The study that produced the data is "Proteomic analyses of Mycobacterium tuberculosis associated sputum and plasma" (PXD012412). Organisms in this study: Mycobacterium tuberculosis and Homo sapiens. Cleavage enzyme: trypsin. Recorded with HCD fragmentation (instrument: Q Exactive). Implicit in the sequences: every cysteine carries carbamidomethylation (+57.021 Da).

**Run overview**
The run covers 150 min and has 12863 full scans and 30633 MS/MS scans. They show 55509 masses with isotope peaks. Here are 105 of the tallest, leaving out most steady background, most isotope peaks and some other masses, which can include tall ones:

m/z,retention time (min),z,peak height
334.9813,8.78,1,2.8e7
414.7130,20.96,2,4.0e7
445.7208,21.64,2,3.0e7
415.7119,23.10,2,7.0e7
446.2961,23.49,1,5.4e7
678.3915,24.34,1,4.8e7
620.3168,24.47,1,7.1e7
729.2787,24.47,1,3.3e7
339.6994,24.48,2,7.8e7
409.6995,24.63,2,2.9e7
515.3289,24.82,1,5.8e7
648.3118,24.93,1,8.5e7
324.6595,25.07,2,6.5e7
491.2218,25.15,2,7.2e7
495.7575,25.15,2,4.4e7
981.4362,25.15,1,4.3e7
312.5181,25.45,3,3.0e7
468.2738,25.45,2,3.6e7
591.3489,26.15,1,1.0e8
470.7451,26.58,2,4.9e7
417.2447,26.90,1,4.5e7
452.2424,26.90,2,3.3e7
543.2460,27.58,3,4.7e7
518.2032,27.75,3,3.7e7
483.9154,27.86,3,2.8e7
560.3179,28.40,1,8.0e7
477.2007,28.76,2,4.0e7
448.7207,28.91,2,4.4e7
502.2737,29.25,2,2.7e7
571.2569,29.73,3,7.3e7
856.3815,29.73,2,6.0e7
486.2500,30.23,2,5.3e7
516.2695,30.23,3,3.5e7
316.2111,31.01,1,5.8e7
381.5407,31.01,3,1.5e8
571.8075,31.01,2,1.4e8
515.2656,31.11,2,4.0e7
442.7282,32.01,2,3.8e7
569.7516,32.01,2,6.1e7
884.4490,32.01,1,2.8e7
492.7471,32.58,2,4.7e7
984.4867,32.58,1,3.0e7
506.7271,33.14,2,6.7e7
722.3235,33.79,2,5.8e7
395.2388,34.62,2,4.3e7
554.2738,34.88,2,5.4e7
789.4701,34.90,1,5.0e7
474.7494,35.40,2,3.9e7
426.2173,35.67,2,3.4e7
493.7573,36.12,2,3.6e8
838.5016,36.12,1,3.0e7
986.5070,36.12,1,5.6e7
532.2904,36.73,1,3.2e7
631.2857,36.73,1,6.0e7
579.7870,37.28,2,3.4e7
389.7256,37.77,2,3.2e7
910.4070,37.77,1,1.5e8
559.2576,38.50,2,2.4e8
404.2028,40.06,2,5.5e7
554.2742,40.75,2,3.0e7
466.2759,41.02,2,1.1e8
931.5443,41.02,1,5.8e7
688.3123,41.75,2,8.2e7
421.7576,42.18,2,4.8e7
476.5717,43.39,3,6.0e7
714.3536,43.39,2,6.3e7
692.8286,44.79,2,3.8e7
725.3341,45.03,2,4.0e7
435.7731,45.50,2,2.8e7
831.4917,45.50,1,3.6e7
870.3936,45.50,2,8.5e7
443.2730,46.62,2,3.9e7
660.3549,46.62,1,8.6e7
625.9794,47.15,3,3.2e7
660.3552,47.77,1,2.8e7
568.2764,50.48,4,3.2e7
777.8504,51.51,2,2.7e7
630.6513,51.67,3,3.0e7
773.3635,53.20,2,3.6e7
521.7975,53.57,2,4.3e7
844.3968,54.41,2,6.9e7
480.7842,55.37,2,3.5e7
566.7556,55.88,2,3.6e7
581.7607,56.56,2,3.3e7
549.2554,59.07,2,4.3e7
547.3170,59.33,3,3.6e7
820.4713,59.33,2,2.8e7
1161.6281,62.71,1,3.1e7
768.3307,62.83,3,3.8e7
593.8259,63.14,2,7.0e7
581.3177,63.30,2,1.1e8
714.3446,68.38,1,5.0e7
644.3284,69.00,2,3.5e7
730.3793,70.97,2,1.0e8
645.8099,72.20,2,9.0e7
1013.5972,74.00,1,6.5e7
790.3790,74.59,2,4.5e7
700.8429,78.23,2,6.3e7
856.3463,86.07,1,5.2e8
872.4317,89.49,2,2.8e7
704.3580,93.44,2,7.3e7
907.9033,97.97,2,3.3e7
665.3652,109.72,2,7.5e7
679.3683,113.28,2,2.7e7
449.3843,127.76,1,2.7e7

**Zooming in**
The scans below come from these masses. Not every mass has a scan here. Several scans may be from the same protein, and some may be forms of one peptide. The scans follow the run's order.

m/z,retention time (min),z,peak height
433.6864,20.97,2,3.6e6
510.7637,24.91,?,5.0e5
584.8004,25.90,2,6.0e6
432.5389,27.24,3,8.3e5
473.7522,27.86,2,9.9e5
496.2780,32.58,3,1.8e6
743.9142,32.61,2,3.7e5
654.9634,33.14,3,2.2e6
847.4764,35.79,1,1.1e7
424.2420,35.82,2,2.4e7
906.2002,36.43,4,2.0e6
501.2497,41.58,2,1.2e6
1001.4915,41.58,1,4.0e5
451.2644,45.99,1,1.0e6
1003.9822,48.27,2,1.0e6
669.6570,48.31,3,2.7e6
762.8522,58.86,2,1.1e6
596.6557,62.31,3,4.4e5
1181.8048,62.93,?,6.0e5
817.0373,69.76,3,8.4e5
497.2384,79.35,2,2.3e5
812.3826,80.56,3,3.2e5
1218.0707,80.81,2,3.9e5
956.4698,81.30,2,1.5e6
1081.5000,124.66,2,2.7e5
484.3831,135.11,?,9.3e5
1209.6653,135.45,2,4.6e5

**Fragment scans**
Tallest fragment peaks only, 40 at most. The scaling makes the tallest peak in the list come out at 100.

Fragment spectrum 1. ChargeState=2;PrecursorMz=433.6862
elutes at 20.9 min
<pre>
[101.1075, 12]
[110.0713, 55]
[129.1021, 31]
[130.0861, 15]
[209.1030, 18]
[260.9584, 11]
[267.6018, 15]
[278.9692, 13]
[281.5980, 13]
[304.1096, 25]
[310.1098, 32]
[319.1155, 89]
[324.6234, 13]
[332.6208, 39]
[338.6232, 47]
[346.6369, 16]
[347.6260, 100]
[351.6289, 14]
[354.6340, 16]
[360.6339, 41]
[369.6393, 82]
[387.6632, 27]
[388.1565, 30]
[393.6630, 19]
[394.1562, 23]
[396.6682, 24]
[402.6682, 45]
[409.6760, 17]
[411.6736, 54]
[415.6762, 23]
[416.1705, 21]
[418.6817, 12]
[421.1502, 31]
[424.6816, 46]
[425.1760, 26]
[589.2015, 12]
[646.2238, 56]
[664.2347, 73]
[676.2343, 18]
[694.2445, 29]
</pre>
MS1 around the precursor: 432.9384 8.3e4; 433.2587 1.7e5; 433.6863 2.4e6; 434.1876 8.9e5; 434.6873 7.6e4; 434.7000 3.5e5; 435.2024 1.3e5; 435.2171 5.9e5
Candidates:
1. HAVSEGTK plus a calcium ion in place of two protons (+37.947 Da), site not determined - very low, 30%
Source protein: Histone H2B type 1-D (H2BC5, P58876) (or a close relative), if the peptide is right
Annotation: 110.0713 = imm H; 424.6816 = parent-18^2; 360.6339 = b7^2; 310.1098 = b6^2; 129.1021 = y1-18; 425.1760 = parent-17^2; 209.1030 = b2; 130.0861 = y1-17; 351.6289 = b7-18^2; 281.5980 = b5^2; 101.1075 = imm K

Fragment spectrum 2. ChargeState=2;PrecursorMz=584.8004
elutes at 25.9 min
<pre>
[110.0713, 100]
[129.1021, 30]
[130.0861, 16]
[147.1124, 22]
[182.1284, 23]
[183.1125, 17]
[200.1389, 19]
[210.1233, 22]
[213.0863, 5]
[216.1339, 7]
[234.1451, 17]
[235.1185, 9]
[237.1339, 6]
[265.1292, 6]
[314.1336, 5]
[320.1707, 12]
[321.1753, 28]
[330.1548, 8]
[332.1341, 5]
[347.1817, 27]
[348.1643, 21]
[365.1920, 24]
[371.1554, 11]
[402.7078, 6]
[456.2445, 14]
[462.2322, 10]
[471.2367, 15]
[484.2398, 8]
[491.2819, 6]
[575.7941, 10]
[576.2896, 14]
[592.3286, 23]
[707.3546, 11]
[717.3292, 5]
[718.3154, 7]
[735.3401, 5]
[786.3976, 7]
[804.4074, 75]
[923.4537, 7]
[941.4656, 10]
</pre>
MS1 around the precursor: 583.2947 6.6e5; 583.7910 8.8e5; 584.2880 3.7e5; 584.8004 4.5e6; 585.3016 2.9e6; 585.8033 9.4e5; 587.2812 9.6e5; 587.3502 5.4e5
Candidates:
1. QVHPDTGISSK - high, 99%
Source protein: Histone H2B type 1-D (H2BC5, P58876) (or a close relative)
Annotation: 110.0713 = imm H; 804.4074 = y8; 129.1021 = y1-18; 321.1753 = y3; 347.1817 = b3-18; 365.1920 = b3; 592.3286 = y6; 147.1124 = y1; 210.1233 = b2-18; 348.1643 = b3-17; 200.1389 = a2; 234.1451 = y2; 130.0861 = y1-17; 471.2367 = y9^2; 576.2896 = parent-17^2; 371.1554 = int. PDTG; 707.3546 = y7; 462.2322 = y9-18^2; 575.7941 = parent-18^2; 941.4656 = y9; 235.1185 = int. HP; 484.2398 = int. PDTGI; 216.1339 = y2-18; 718.3154 = b7-17; 786.3976 = y8-18; 923.4537 = y9-18; 491.2819 = y5; 237.1339 = int. VH; 402.7078 = y8^2; 717.3292 = b7-18; 213.0863 = int. PD; 314.1336 = int. PDT; 735.3401 = b7

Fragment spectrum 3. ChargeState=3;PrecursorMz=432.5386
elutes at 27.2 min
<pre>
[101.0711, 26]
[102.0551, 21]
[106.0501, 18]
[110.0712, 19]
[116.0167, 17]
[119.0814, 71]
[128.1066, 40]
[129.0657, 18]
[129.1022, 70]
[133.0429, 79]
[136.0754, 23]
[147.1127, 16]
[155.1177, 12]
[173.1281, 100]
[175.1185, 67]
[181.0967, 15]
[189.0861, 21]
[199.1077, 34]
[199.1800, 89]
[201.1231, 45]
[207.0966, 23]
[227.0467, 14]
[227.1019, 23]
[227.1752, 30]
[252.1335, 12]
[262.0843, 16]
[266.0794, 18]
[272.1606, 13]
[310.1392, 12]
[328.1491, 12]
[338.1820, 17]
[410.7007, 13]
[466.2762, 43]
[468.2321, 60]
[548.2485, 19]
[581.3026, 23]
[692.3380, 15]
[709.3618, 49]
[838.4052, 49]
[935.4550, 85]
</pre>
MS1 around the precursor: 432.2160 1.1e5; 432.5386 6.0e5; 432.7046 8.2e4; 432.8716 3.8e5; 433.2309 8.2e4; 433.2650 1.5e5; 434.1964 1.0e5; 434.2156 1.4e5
Candidates:
1. VTCPEQDKYR - high, 99%
Source protein: Myeloperoxidase (MPO, P05164)
Annotation: 173.1281 = a2; 935.4550 = y7; 133.0429 = imm C(cam); 175.1185 = y1; 468.2321 = y7^2; 709.3618 = y5; 838.4052 = y6; 201.1231 = b2; 466.2762 = y3; 199.1077 = int. PE-28; 101.0711 = imm Q; 227.1019 = int. PE; 136.0754 = imm Y; 581.3026 = y4; 102.0551 = imm E; 548.2485 = y8^2; 338.1820 = y2; 262.0843 = int. TC; 692.3380 = y5-17; 410.7007 = y6-18^2

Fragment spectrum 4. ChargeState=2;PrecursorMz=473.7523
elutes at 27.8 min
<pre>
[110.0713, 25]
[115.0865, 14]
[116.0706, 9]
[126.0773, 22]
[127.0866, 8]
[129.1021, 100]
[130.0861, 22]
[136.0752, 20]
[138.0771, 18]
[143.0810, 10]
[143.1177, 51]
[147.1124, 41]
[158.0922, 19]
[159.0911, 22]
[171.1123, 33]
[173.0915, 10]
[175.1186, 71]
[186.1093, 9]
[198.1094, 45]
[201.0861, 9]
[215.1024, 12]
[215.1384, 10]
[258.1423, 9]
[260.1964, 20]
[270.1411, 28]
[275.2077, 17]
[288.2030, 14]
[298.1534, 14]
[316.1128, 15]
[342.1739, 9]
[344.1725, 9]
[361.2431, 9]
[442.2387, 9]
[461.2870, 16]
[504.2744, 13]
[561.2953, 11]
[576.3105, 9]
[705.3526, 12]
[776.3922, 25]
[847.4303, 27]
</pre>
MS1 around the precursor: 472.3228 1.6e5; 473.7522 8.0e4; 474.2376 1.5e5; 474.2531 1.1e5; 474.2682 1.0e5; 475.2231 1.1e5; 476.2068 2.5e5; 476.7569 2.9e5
Candidates:
1. VAAEDWKK - high, 99%
Source protein: Immunoglobulin heavy constant alpha 1 (IGHA1, P01876) (or a close relative)
Annotation: 129.1021 = y1-18; 143.1177 = a2; 147.1124 = y1; 171.1123 = b2; 847.4303 = y7; 776.3922 = y6; 159.0911 = imm W; 130.0861 = y1-17; 275.2077 = y2; 461.2870 = y3; 316.1128 = int. AED; 705.3526 = y5; 344.1725 = y5-18^2; 576.3105 = y4

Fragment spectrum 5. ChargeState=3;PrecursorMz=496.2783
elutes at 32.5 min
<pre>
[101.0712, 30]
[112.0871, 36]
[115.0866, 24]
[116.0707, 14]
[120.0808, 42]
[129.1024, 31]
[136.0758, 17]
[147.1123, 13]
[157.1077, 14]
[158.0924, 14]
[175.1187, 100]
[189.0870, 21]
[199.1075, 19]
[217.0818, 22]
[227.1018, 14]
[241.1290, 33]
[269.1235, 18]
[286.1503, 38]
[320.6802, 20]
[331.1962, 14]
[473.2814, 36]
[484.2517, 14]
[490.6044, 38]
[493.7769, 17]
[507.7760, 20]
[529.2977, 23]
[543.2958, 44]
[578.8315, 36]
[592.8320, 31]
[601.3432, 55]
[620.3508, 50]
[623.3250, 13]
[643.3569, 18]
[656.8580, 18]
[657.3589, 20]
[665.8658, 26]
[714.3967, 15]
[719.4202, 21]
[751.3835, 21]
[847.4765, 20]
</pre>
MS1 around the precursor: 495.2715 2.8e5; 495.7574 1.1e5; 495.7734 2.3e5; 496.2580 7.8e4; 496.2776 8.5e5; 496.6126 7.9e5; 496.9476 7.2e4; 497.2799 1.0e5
Candidates:
1. REPTRQVFAVQR - high, 99%
Source protein: Neutrophil elastase (ELANE, P08246)
Annotation: 175.1187 = y1; 601.3432 = y10^2; 620.3508 = y5; 543.2958 = b9^2; 120.0808 = imm F; 286.1503 = b2; 490.6044 = parent-17^3; 112.0871 = imm R-17; 473.2814 = y4; 592.8320 = b10^2; 101.0712 = imm Q; 665.8658 = y11^2; 719.4202 = y6; 751.3835 = b6-17; 507.7760 = b8^2; 320.6802 = b5^2; 657.3589 = b11^2 iso1; 847.4765 = y7; 199.1075 = int. PT; 269.1235 = b2-17; 656.8580 = b11^2; 493.7769 = y8-17^2; 158.0924 = y1-17; 484.2517 = b4; 157.1077 = y1-18; 227.1018 = int. EP; 623.3250 = b5-17

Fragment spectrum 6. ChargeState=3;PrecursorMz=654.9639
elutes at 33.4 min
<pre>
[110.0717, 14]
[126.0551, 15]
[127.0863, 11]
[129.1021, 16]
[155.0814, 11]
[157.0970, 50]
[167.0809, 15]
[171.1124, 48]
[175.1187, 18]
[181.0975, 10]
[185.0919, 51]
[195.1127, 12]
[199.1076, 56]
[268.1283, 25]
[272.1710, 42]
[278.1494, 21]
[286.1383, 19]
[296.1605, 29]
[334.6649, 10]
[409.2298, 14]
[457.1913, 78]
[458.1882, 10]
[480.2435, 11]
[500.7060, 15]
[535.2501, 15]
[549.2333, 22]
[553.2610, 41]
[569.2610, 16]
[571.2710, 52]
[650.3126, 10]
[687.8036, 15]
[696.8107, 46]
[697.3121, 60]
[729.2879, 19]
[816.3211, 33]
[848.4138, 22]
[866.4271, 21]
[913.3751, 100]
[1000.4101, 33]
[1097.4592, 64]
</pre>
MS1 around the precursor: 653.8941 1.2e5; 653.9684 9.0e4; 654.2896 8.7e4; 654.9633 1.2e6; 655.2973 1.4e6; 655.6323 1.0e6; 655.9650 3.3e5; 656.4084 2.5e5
Candidates:
1. TPSPSTPPTPSPSCCHPR - fairly high, 95%
2. PTSPSTPPTPSPSCCHPR - very low, 5%
The order of two neighbouring residues is in doubt.
Source protein: Immunoglobulin heavy constant alpha 1 (IGHA1, P01876)
Annotation for the first candidate: 913.3751 = y7; 457.1913 = y7^2; 1097.4592 = y9; 697.3121 = y12^2 iso1; 199.1076 = b2; 571.2710 = b6; 185.0919 = int. PS; 157.0970 = int. PS-28; 171.1124 = a2; 696.8107 = y12^2; 272.1710 = y2; 553.2610 = b6-18; 816.3211 = y6; 1000.4101 = y8; 296.1605 = int. TPP; 268.1283 = b3-18; 549.2333 = y9^2; 848.4138 = b9-18; 278.1494 = int. TPP-18; 866.4271 = b9; 286.1383 = b3; 729.2879 = y5; 175.1187 = y1; 569.2610 = y4; 687.8036 = y12-18^2; 167.0809 = int. PS-18; 500.7060 = y8^2; 409.2298 = y3; 110.0717 = imm H; 195.1127 = int. PP; 480.2435 = int. PSTPP; 650.3126 = b7-18; 181.0975 = b2-18

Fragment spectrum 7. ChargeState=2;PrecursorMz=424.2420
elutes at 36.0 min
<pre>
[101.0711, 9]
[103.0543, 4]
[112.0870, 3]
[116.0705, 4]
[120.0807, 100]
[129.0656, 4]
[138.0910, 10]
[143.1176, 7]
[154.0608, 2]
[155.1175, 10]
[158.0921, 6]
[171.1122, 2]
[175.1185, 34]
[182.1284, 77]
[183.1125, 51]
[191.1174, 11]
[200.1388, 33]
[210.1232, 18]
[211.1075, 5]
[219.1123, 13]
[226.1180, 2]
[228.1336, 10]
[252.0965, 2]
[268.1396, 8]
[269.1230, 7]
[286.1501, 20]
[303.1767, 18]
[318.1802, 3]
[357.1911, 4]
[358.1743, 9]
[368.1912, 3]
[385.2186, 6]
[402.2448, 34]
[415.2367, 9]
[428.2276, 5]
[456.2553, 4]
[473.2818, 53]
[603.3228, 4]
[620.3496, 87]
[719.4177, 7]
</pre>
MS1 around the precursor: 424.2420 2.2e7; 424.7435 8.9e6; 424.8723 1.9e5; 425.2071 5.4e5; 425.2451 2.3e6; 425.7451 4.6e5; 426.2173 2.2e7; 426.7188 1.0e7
Relative to scan 5, the neutral mass is about 639.34 Da lighter. The peaks in common include that scan's y1, y4, y5 and y6.
Candidates:
1. QVFAVQR - high, 99%
Source protein: Neutrophil elastase (ELANE, P08246)
Annotation: 120.0807 = imm F; 620.3496 = y5; 473.2818 = y4; 175.1185 = y1; 402.2448 = y3; 200.1388 = a2; 286.1501 = y2-17; 303.1767 = y2; 210.1232 = b2-18; 219.1123 = int. FA; 191.1174 = int. FA-28; 228.1336 = b2; 358.1743 = b3-17; 415.2367 = parent-18^2; 101.0711 = a1; 143.1176 = int. AV-28; 719.4177 = y6; 385.2186 = y3-17; 158.0921 = y1-17; 428.2276 = b4-18; 211.1075 = b2-17; 603.3228 = y5-17; 456.2553 = y4-17; 357.1911 = b3-18; 318.1802 = int. VFA; 112.0870 = imm R-17; 171.1122 = int. AV

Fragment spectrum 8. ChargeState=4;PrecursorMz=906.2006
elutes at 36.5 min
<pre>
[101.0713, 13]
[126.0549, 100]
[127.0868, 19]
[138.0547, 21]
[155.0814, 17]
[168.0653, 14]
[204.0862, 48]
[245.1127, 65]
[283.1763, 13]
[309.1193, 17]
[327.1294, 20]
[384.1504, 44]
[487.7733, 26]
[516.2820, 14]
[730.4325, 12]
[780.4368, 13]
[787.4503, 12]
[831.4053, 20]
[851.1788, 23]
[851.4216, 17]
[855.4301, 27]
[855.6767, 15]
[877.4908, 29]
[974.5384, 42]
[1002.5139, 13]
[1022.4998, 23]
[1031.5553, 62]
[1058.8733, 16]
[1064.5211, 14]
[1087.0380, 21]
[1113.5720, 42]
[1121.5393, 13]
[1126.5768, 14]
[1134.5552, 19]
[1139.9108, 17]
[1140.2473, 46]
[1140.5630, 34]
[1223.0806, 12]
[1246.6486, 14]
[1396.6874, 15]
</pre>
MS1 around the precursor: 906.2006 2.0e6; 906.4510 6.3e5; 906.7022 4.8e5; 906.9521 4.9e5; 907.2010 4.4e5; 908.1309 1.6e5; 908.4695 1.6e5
Candidates: unidentified

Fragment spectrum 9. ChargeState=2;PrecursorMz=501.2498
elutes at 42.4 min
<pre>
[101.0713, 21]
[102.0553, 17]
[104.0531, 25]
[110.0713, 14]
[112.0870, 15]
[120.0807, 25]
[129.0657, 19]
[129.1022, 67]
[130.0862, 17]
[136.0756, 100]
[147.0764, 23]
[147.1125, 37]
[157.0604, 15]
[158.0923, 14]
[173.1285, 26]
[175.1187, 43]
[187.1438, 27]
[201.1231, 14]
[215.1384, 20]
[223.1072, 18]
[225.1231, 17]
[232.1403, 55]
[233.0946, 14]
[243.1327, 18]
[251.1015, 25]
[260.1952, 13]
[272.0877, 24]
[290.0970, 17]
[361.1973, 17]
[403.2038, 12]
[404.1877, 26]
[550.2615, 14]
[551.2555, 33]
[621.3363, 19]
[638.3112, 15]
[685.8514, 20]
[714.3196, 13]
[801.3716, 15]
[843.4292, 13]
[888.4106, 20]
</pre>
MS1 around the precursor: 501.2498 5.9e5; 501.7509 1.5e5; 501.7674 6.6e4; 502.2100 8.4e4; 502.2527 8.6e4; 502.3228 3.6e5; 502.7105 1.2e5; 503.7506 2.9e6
Candidates:
1. ISYAQYEK - high, 99%
Source protein: Protein-glutamine gamma-glutamyltransferase E (TGM3, Q08188)
Annotation: 136.0756 = imm Y; 129.1022 = y1-18; 147.1125 = y1; 173.1285 = a2; 101.0713 = imm Q; 888.4106 = y7; 102.0553 = imm E; 130.0862 = y1-17; 638.3112 = y5; 801.3716 = y6; 201.1231 = b2

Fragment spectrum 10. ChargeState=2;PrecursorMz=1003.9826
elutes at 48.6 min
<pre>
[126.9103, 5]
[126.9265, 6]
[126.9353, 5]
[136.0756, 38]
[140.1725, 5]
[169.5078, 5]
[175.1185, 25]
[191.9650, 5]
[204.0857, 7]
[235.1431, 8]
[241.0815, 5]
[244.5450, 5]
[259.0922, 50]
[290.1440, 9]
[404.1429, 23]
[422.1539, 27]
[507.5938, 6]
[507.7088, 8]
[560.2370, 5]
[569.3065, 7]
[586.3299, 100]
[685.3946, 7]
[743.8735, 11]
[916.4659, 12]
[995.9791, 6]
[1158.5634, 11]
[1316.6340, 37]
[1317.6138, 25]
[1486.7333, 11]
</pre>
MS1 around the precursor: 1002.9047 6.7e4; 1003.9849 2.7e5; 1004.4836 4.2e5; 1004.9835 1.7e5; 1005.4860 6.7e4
Candidates:
1. EEYVGLSANQCAVPAKDR - high, 99%
Source protein: Trefoil factor 3 (TFF3, Q07654)
Annotation: 586.3299 = y5; 259.0922 = b2; 136.0756 = imm Y; 1316.6340 = y12; 422.1539 = b3; 175.1185 = y1; 404.1429 = b3-18; 916.4659 = y8; 1486.7333 = y14; 1158.5634 = y10; 743.8735 = y14^2; 290.1440 = y2; 685.3946 = y6; 569.3065 = y5-17; 560.2370 = b5-18; 241.0815 = b2-18

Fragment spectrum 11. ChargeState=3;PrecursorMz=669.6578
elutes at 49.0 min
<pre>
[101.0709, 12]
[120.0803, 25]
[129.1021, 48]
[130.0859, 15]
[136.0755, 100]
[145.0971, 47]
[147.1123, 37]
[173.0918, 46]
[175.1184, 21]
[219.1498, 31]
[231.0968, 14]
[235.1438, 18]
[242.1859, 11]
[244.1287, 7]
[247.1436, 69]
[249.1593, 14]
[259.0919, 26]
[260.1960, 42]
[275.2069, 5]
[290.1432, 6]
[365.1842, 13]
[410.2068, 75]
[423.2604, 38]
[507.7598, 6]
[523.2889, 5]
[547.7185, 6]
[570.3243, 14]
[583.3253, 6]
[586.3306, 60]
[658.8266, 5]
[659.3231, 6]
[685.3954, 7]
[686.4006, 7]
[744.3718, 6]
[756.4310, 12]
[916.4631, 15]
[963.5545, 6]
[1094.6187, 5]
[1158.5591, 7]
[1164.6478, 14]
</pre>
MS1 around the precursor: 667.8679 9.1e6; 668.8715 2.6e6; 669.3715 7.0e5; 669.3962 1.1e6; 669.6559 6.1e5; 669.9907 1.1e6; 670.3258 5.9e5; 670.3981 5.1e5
Same neutral mass as scan 10, in a different charge state and at about the same time. The peaks in common include scan 10's b2, y1, y2, y5, y6, y8 and y10.
Candidates:
1. EEYVGLSANQCAVPAKDR - high, 99%
Source protein: Trefoil factor 3 (TFF3, Q07654)
Annotation: 136.0755 = imm Y; 586.3306 = y5; 259.0919 = b2; 175.1184 = y1; 916.4631 = y8; 231.0968 = a2; 101.0709 = imm Q; 756.4310 = y7; 1158.5591 = y10; 685.3954 = y6; 659.3231 = y12^2 iso1; 290.1432 = y2; 658.8266 = y12^2

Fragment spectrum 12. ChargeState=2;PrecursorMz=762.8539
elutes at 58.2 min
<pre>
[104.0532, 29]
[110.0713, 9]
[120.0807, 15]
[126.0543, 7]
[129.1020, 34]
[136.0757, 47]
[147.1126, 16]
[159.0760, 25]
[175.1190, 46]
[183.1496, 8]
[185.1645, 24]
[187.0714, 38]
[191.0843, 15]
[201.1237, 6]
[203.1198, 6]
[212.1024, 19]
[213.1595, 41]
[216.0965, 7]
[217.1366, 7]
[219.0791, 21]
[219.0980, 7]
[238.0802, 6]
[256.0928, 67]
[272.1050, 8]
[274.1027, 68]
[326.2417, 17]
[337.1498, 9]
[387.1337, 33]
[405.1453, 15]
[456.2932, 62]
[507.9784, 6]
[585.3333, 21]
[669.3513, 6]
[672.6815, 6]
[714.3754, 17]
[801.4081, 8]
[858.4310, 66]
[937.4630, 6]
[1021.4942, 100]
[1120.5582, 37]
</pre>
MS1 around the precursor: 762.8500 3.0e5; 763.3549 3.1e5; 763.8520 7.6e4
Candidates:
1. DASMVYGSEEPLAR - high, 99%
Source protein: Myeloperoxidase (MPO, P05164)
Annotation: 1021.4942 = y9; 274.1027 = b3; 256.0928 = b3-18; 858.4310 = y8; 456.2932 = y4; 136.0757 = imm Y; 175.1190 = y1; 187.0714 = b2; 1120.5582 = y10; 387.1337 = b4-18; 104.0532 = imm M; 159.0760 = a2; 219.0791 = int. SM; 585.3333 = y5; 714.3754 = y6; 191.0843 = int. SM-28; 405.1453 = b4; 801.4081 = y7

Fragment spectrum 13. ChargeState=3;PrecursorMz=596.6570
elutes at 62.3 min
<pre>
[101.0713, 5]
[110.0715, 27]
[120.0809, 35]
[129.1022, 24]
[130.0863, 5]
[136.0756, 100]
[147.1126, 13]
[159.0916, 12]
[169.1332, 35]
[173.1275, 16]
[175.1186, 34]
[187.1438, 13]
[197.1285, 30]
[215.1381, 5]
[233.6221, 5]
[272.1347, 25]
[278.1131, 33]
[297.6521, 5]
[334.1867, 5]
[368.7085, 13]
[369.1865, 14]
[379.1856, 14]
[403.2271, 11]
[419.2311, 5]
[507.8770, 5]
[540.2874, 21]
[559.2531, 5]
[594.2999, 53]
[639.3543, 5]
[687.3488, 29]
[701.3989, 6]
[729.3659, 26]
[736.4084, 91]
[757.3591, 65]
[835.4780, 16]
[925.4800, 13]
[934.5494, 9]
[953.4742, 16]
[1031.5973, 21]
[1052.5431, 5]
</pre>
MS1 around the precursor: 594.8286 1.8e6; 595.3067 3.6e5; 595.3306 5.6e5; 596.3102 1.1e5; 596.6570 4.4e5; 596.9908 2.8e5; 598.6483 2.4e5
Candidates:
1. RDPPQYPVVPVHLDR - high, 99%
Source protein: Non-secretory ribonuclease (RNASE2, P10153)
Annotation: 136.0756 = imm Y; 736.4084 = y6; 757.3591 = b6; 594.2999 = b5; 169.1332 = int. PV-28; 175.1186 = y1; 197.1285 = int. PV; 110.0715 = imm H; 729.3659 = a6; 272.1347 = b2; 1031.5973 = y9; 540.2874 = y4; 953.4742 = b8; 835.4780 = y7; 379.1856 = b6^2; 369.1865 = b3; 368.7085 = y6^2; 403.2271 = y3; 934.5494 = y8; 297.6521 = b5^2; 639.3543 = y5; 233.6221 = b4^2; 1052.5431 = b9; 334.1867 = int. PVH; 101.0713 = imm Q

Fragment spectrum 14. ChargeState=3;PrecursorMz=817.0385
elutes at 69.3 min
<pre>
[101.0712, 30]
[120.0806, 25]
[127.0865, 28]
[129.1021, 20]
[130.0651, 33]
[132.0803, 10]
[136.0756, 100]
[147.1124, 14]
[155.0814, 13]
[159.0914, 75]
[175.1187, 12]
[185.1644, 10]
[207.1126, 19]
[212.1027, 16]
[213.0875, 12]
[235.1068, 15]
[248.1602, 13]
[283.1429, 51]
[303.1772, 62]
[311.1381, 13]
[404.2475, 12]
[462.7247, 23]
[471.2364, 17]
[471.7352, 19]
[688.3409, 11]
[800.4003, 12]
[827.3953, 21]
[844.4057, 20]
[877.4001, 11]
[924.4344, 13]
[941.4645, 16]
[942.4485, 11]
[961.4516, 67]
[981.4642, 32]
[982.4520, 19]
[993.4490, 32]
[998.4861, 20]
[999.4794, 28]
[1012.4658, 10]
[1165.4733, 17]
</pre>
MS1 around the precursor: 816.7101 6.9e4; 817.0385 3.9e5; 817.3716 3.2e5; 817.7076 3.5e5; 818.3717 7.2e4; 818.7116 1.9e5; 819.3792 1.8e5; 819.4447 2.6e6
Candidates:
1. YAQTPANM[Oxidation]FYIVACDNRDQR - fairly high, 90%
Source protein: Non-secretory ribonuclease (RNASE2, P10153)
Annotation: 136.0756 = imm Y; 961.4516 = y16-64^2; 303.1772 = y2; 993.4490 = y16^2; 101.0712 = imm Q; 120.0806 = imm F; 207.1126 = a2; 235.1068 = b2; 175.1187 = y1; 688.3409 = y5

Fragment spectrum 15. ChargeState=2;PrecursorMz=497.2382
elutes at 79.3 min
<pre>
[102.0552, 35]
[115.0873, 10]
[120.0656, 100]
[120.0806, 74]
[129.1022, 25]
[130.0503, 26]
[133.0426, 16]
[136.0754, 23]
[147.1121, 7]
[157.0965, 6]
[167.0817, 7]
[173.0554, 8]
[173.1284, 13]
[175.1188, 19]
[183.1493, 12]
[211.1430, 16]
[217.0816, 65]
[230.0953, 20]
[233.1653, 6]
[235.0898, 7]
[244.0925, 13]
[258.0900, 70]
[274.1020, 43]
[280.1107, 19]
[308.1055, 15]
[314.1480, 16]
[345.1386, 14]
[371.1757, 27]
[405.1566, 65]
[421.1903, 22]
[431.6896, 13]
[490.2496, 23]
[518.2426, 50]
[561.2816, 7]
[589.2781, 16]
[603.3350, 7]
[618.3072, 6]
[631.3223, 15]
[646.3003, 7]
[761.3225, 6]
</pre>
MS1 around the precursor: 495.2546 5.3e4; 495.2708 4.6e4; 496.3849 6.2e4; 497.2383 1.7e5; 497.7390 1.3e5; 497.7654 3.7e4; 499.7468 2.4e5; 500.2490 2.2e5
Candidates: not identified

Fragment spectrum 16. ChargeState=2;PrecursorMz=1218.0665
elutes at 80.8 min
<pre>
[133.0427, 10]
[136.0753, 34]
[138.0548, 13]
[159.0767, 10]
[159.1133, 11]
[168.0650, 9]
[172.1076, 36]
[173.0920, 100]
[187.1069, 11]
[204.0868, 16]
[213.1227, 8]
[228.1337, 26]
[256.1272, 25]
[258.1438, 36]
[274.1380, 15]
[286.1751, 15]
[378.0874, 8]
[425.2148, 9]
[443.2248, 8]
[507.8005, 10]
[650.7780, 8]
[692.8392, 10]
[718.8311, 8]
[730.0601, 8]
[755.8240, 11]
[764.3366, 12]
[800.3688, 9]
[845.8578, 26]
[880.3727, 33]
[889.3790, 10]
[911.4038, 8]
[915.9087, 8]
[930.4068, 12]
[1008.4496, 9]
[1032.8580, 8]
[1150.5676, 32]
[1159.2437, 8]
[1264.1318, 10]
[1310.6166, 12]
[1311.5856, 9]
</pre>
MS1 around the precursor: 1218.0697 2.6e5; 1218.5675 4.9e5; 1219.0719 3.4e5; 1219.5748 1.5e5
Candidates:
1. SAVQGPPERDLCGCYSVSSVLPG - fairly high, 90%
Source protein: Immunoglobulin heavy constant alpha 1 (IGHA1, P01876) (or a close relative)
Annotation: 173.0920 = y2; 258.1438 = b3; 136.0753 = imm Y; 880.3727 = b16-18^2; 1150.5676 = b11; 228.1337 = int. VQ; 845.8578 = b15^2; 256.1272 = int. SVS-18; 286.1751 = y3; 274.1380 = int. SVS; 1310.6166 = b12; 764.3366 = b14^2; 930.4068 = b17-17^2; 755.8240 = b14-17^2; 187.1069 = int. SV; 159.1133 = int. SV-28; 159.0767 = b2; 889.3790 = b16^2; 133.0427 = imm C(cam); 425.2148 = b5-18; 443.2248 = b5; 378.0874 = int. CGC

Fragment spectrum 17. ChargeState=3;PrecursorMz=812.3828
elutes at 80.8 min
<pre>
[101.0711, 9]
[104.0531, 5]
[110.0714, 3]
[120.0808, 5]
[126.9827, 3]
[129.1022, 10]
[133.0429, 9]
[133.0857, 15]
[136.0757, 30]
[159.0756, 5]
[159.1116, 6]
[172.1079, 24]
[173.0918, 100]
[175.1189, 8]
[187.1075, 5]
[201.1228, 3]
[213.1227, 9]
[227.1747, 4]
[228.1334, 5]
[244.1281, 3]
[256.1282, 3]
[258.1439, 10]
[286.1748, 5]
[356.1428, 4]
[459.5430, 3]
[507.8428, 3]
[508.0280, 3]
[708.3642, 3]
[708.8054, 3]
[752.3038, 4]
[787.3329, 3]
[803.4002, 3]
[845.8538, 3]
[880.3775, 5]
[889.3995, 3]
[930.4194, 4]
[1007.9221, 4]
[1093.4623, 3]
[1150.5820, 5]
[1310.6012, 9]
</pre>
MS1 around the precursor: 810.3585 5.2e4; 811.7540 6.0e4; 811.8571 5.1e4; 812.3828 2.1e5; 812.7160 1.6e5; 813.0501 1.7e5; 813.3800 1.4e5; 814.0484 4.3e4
Same neutral mass as scan 16, in a different charge state and at about the same time. Recurring here: that scan's b2, b3, b11, b12, y2 and y3.
Candidates:
1. SAVQGPPERDLCGCYSVSSVLPG - fairly high, 90%
Source protein: Immunoglobulin heavy constant alpha 1 (IGHA1, P01876) (or a close relative)
Annotation: 173.0918 = y2; 136.0757 = imm Y; 258.1439 = b3; 133.0429 = imm C(cam); 101.0711 = imm Q; 1310.6012 = b12; 159.1116 = int. SV-28; 159.0756 = b2; 880.3775 = b16-18^2; 187.1075 = int. SV; 1150.5820 = b11; 286.1748 = y3; 228.1334 = int. VQ; 708.3642 = int. PPERDL

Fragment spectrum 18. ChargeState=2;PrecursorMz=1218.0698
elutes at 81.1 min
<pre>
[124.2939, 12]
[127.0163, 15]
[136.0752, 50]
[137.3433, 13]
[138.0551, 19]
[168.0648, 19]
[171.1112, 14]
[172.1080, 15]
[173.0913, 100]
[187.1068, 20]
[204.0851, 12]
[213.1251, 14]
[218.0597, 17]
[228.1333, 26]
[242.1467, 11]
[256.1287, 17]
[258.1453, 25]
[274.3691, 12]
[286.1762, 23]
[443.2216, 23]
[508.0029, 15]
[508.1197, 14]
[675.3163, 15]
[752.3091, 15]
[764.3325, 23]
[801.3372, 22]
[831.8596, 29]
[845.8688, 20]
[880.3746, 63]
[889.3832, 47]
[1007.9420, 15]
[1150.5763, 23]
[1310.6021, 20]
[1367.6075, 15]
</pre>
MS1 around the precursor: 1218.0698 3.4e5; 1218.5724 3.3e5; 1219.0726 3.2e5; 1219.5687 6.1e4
The same neutral mass as scan 17, at another charge and at about the same time. Shared peaks include that scan's b3, b11, b12, y2 and y3.
Candidates:
1. SAVQGPPERDLCGCYSVSSVLPG - fairly high, 90%
Source protein: Immunoglobulin heavy constant alpha 1 (IGHA1, P01876) (or a close relative)
Annotation: 173.0913 = y2; 880.3746 = b16-18^2; 136.0752 = imm Y; 889.3832 = b16^2; 228.1333 = int. VQ; 258.1453 = b3; 286.1762 = y3; 1150.5763 = b11; 764.3325 = b14^2; 443.2216 = b5; 845.8688 = b15^2; 1310.6021 = b12; 187.1068 = int. SV; 218.0597 = int. CG; 675.3163 = b13-18^2; 171.1112 = int. AV

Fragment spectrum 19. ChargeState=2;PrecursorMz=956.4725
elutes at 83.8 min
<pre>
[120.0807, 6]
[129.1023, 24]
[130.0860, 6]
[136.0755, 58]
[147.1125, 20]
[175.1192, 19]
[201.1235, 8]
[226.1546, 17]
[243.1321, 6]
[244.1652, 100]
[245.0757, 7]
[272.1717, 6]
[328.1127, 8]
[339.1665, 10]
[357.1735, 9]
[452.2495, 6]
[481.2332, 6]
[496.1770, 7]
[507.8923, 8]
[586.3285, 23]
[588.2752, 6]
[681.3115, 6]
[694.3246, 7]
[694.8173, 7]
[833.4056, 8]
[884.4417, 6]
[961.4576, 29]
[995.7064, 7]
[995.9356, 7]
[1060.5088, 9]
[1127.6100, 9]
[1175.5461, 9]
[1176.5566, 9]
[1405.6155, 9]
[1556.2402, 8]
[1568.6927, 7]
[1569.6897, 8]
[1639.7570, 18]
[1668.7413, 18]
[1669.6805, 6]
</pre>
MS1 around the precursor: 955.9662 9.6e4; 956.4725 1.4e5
Candidates: unassigned

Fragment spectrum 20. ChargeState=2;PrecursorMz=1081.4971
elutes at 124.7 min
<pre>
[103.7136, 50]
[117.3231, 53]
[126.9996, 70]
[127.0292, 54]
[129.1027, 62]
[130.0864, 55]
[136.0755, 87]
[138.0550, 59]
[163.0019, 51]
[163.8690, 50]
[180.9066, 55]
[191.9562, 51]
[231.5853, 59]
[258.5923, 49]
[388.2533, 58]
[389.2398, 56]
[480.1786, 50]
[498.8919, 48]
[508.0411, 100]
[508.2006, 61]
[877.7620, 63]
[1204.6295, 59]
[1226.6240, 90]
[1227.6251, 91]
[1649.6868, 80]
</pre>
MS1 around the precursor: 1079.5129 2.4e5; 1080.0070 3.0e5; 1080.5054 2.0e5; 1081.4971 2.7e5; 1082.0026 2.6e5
Candidates:
1. KNCQDM[Oxidation]IKTYQESEEIK picked at isotope +2 - very low, 25%
2. KN[Deamidated]CQDM[Oxidation]IKTYQESEEIK picked at isotope +1 - very low, 15%
3. KNCQDM[Oxidation]IKTYQ[Deamidated]ESEEIK picked at isotope +1 - very low, 5%
Either deamidation, or the instrument picked a heavier isotope.
Source protein: Coiled-coil domain-containing protein 186 (CCDC186, Q7Z3E2), if the peptide is right
Annotation for the first candidate: 136.0755 = imm Y; 129.1027 = y1-18; 389.2398 = y3; 130.0864 = y1-17

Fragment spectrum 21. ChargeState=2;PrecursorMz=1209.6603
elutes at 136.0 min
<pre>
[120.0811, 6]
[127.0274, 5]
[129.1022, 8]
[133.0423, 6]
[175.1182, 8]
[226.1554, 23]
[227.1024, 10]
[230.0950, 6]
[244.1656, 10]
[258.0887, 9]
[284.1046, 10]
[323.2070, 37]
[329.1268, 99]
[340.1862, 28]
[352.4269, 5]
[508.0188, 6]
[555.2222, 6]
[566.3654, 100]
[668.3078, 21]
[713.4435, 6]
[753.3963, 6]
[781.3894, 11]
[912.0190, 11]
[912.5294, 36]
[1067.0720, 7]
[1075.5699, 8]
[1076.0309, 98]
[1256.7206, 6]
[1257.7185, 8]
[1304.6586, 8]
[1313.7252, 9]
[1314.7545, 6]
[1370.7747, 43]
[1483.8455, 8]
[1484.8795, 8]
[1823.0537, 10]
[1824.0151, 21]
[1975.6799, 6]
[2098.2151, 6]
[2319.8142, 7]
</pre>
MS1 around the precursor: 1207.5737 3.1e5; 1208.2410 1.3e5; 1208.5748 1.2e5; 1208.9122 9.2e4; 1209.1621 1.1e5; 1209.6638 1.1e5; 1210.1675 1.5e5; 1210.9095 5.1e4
Candidates: no confident match

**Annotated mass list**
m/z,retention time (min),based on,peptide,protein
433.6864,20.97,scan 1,HAVSEGTK + a calcium ion in place of two protons (+37.947 Da) (site open) (only a guess),"H2BC5 (or a close relative), if the peptide is right"
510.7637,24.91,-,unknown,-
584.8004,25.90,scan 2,QVHPDTGISSK,H2BC5 (or a close relative)
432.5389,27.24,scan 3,VTCPEQDKYR,MPO
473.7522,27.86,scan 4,VAAEDWKK,IGHA1 (or a close relative)
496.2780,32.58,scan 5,REPTRQVFAVQR,ELANE
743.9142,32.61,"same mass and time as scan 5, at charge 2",REPTRQVFAVQR,ELANE
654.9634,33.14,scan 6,TPSPSTPPTPSPSCCHPR,IGHA1
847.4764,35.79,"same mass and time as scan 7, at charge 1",QVFAVQR,ELANE
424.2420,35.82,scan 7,QVFAVQR,ELANE
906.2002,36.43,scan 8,unknown,-
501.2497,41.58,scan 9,ISYAQYEK,TGM3
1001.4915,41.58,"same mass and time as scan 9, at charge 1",ISYAQYEK,TGM3
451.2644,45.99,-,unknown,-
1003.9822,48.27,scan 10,EEYVGLSANQCAVPAKDR,TFF3
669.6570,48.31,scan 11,EEYVGLSANQCAVPAKDR,TFF3
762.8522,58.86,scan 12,DASMVYGSEEPLAR,MPO
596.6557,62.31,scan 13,RDPPQYPVVPVHLDR,RNASE2
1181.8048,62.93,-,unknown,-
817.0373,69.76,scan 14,YAQTPANM[Oxidation]FYIVACDNRDQR,RNASE2
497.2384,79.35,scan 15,unknown,-
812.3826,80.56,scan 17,SAVQGPPERDLCGCYSVSSVLPG,IGHA1 (or a close relative)
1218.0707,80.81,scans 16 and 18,SAVQGPPERDLCGCYSVSSVLPG,IGHA1 (or a close relative)
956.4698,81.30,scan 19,unknown,-
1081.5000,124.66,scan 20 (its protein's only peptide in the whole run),KNCQDM[Oxidation]IKTYQESEEIK picked at isotope +2 (only a guess),"CCDC186, if the peptide is right (rests on one peptide)"
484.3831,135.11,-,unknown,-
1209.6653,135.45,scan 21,unknown,-

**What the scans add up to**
- Scans 3 and 12: 2 peptides of Myeloperoxidase (MPO, P05164). These scans cover residues 165-174 and 338-351 of its 745 residues.
- Scans 4, 6, 16, 17 and 18: 3 peptides of Immunoglobulin heavy constant alpha 1 (IGHA1, P01876). These scans cover residues 109-126, 169-191 and 300-307 of its 398 residues. 2 of the peptides could also come from a close relative.
- Scans 5 and 7: 2 peptides of Neutrophil elastase (ELANE, P08246). These scans cover residues 92-103 of its 267 residues.
- Scans 13 and 14: 2 peptides of Non-secretory ribonuclease (RNASE2, P10153). These scans cover residues 125-159 of its 161 residues.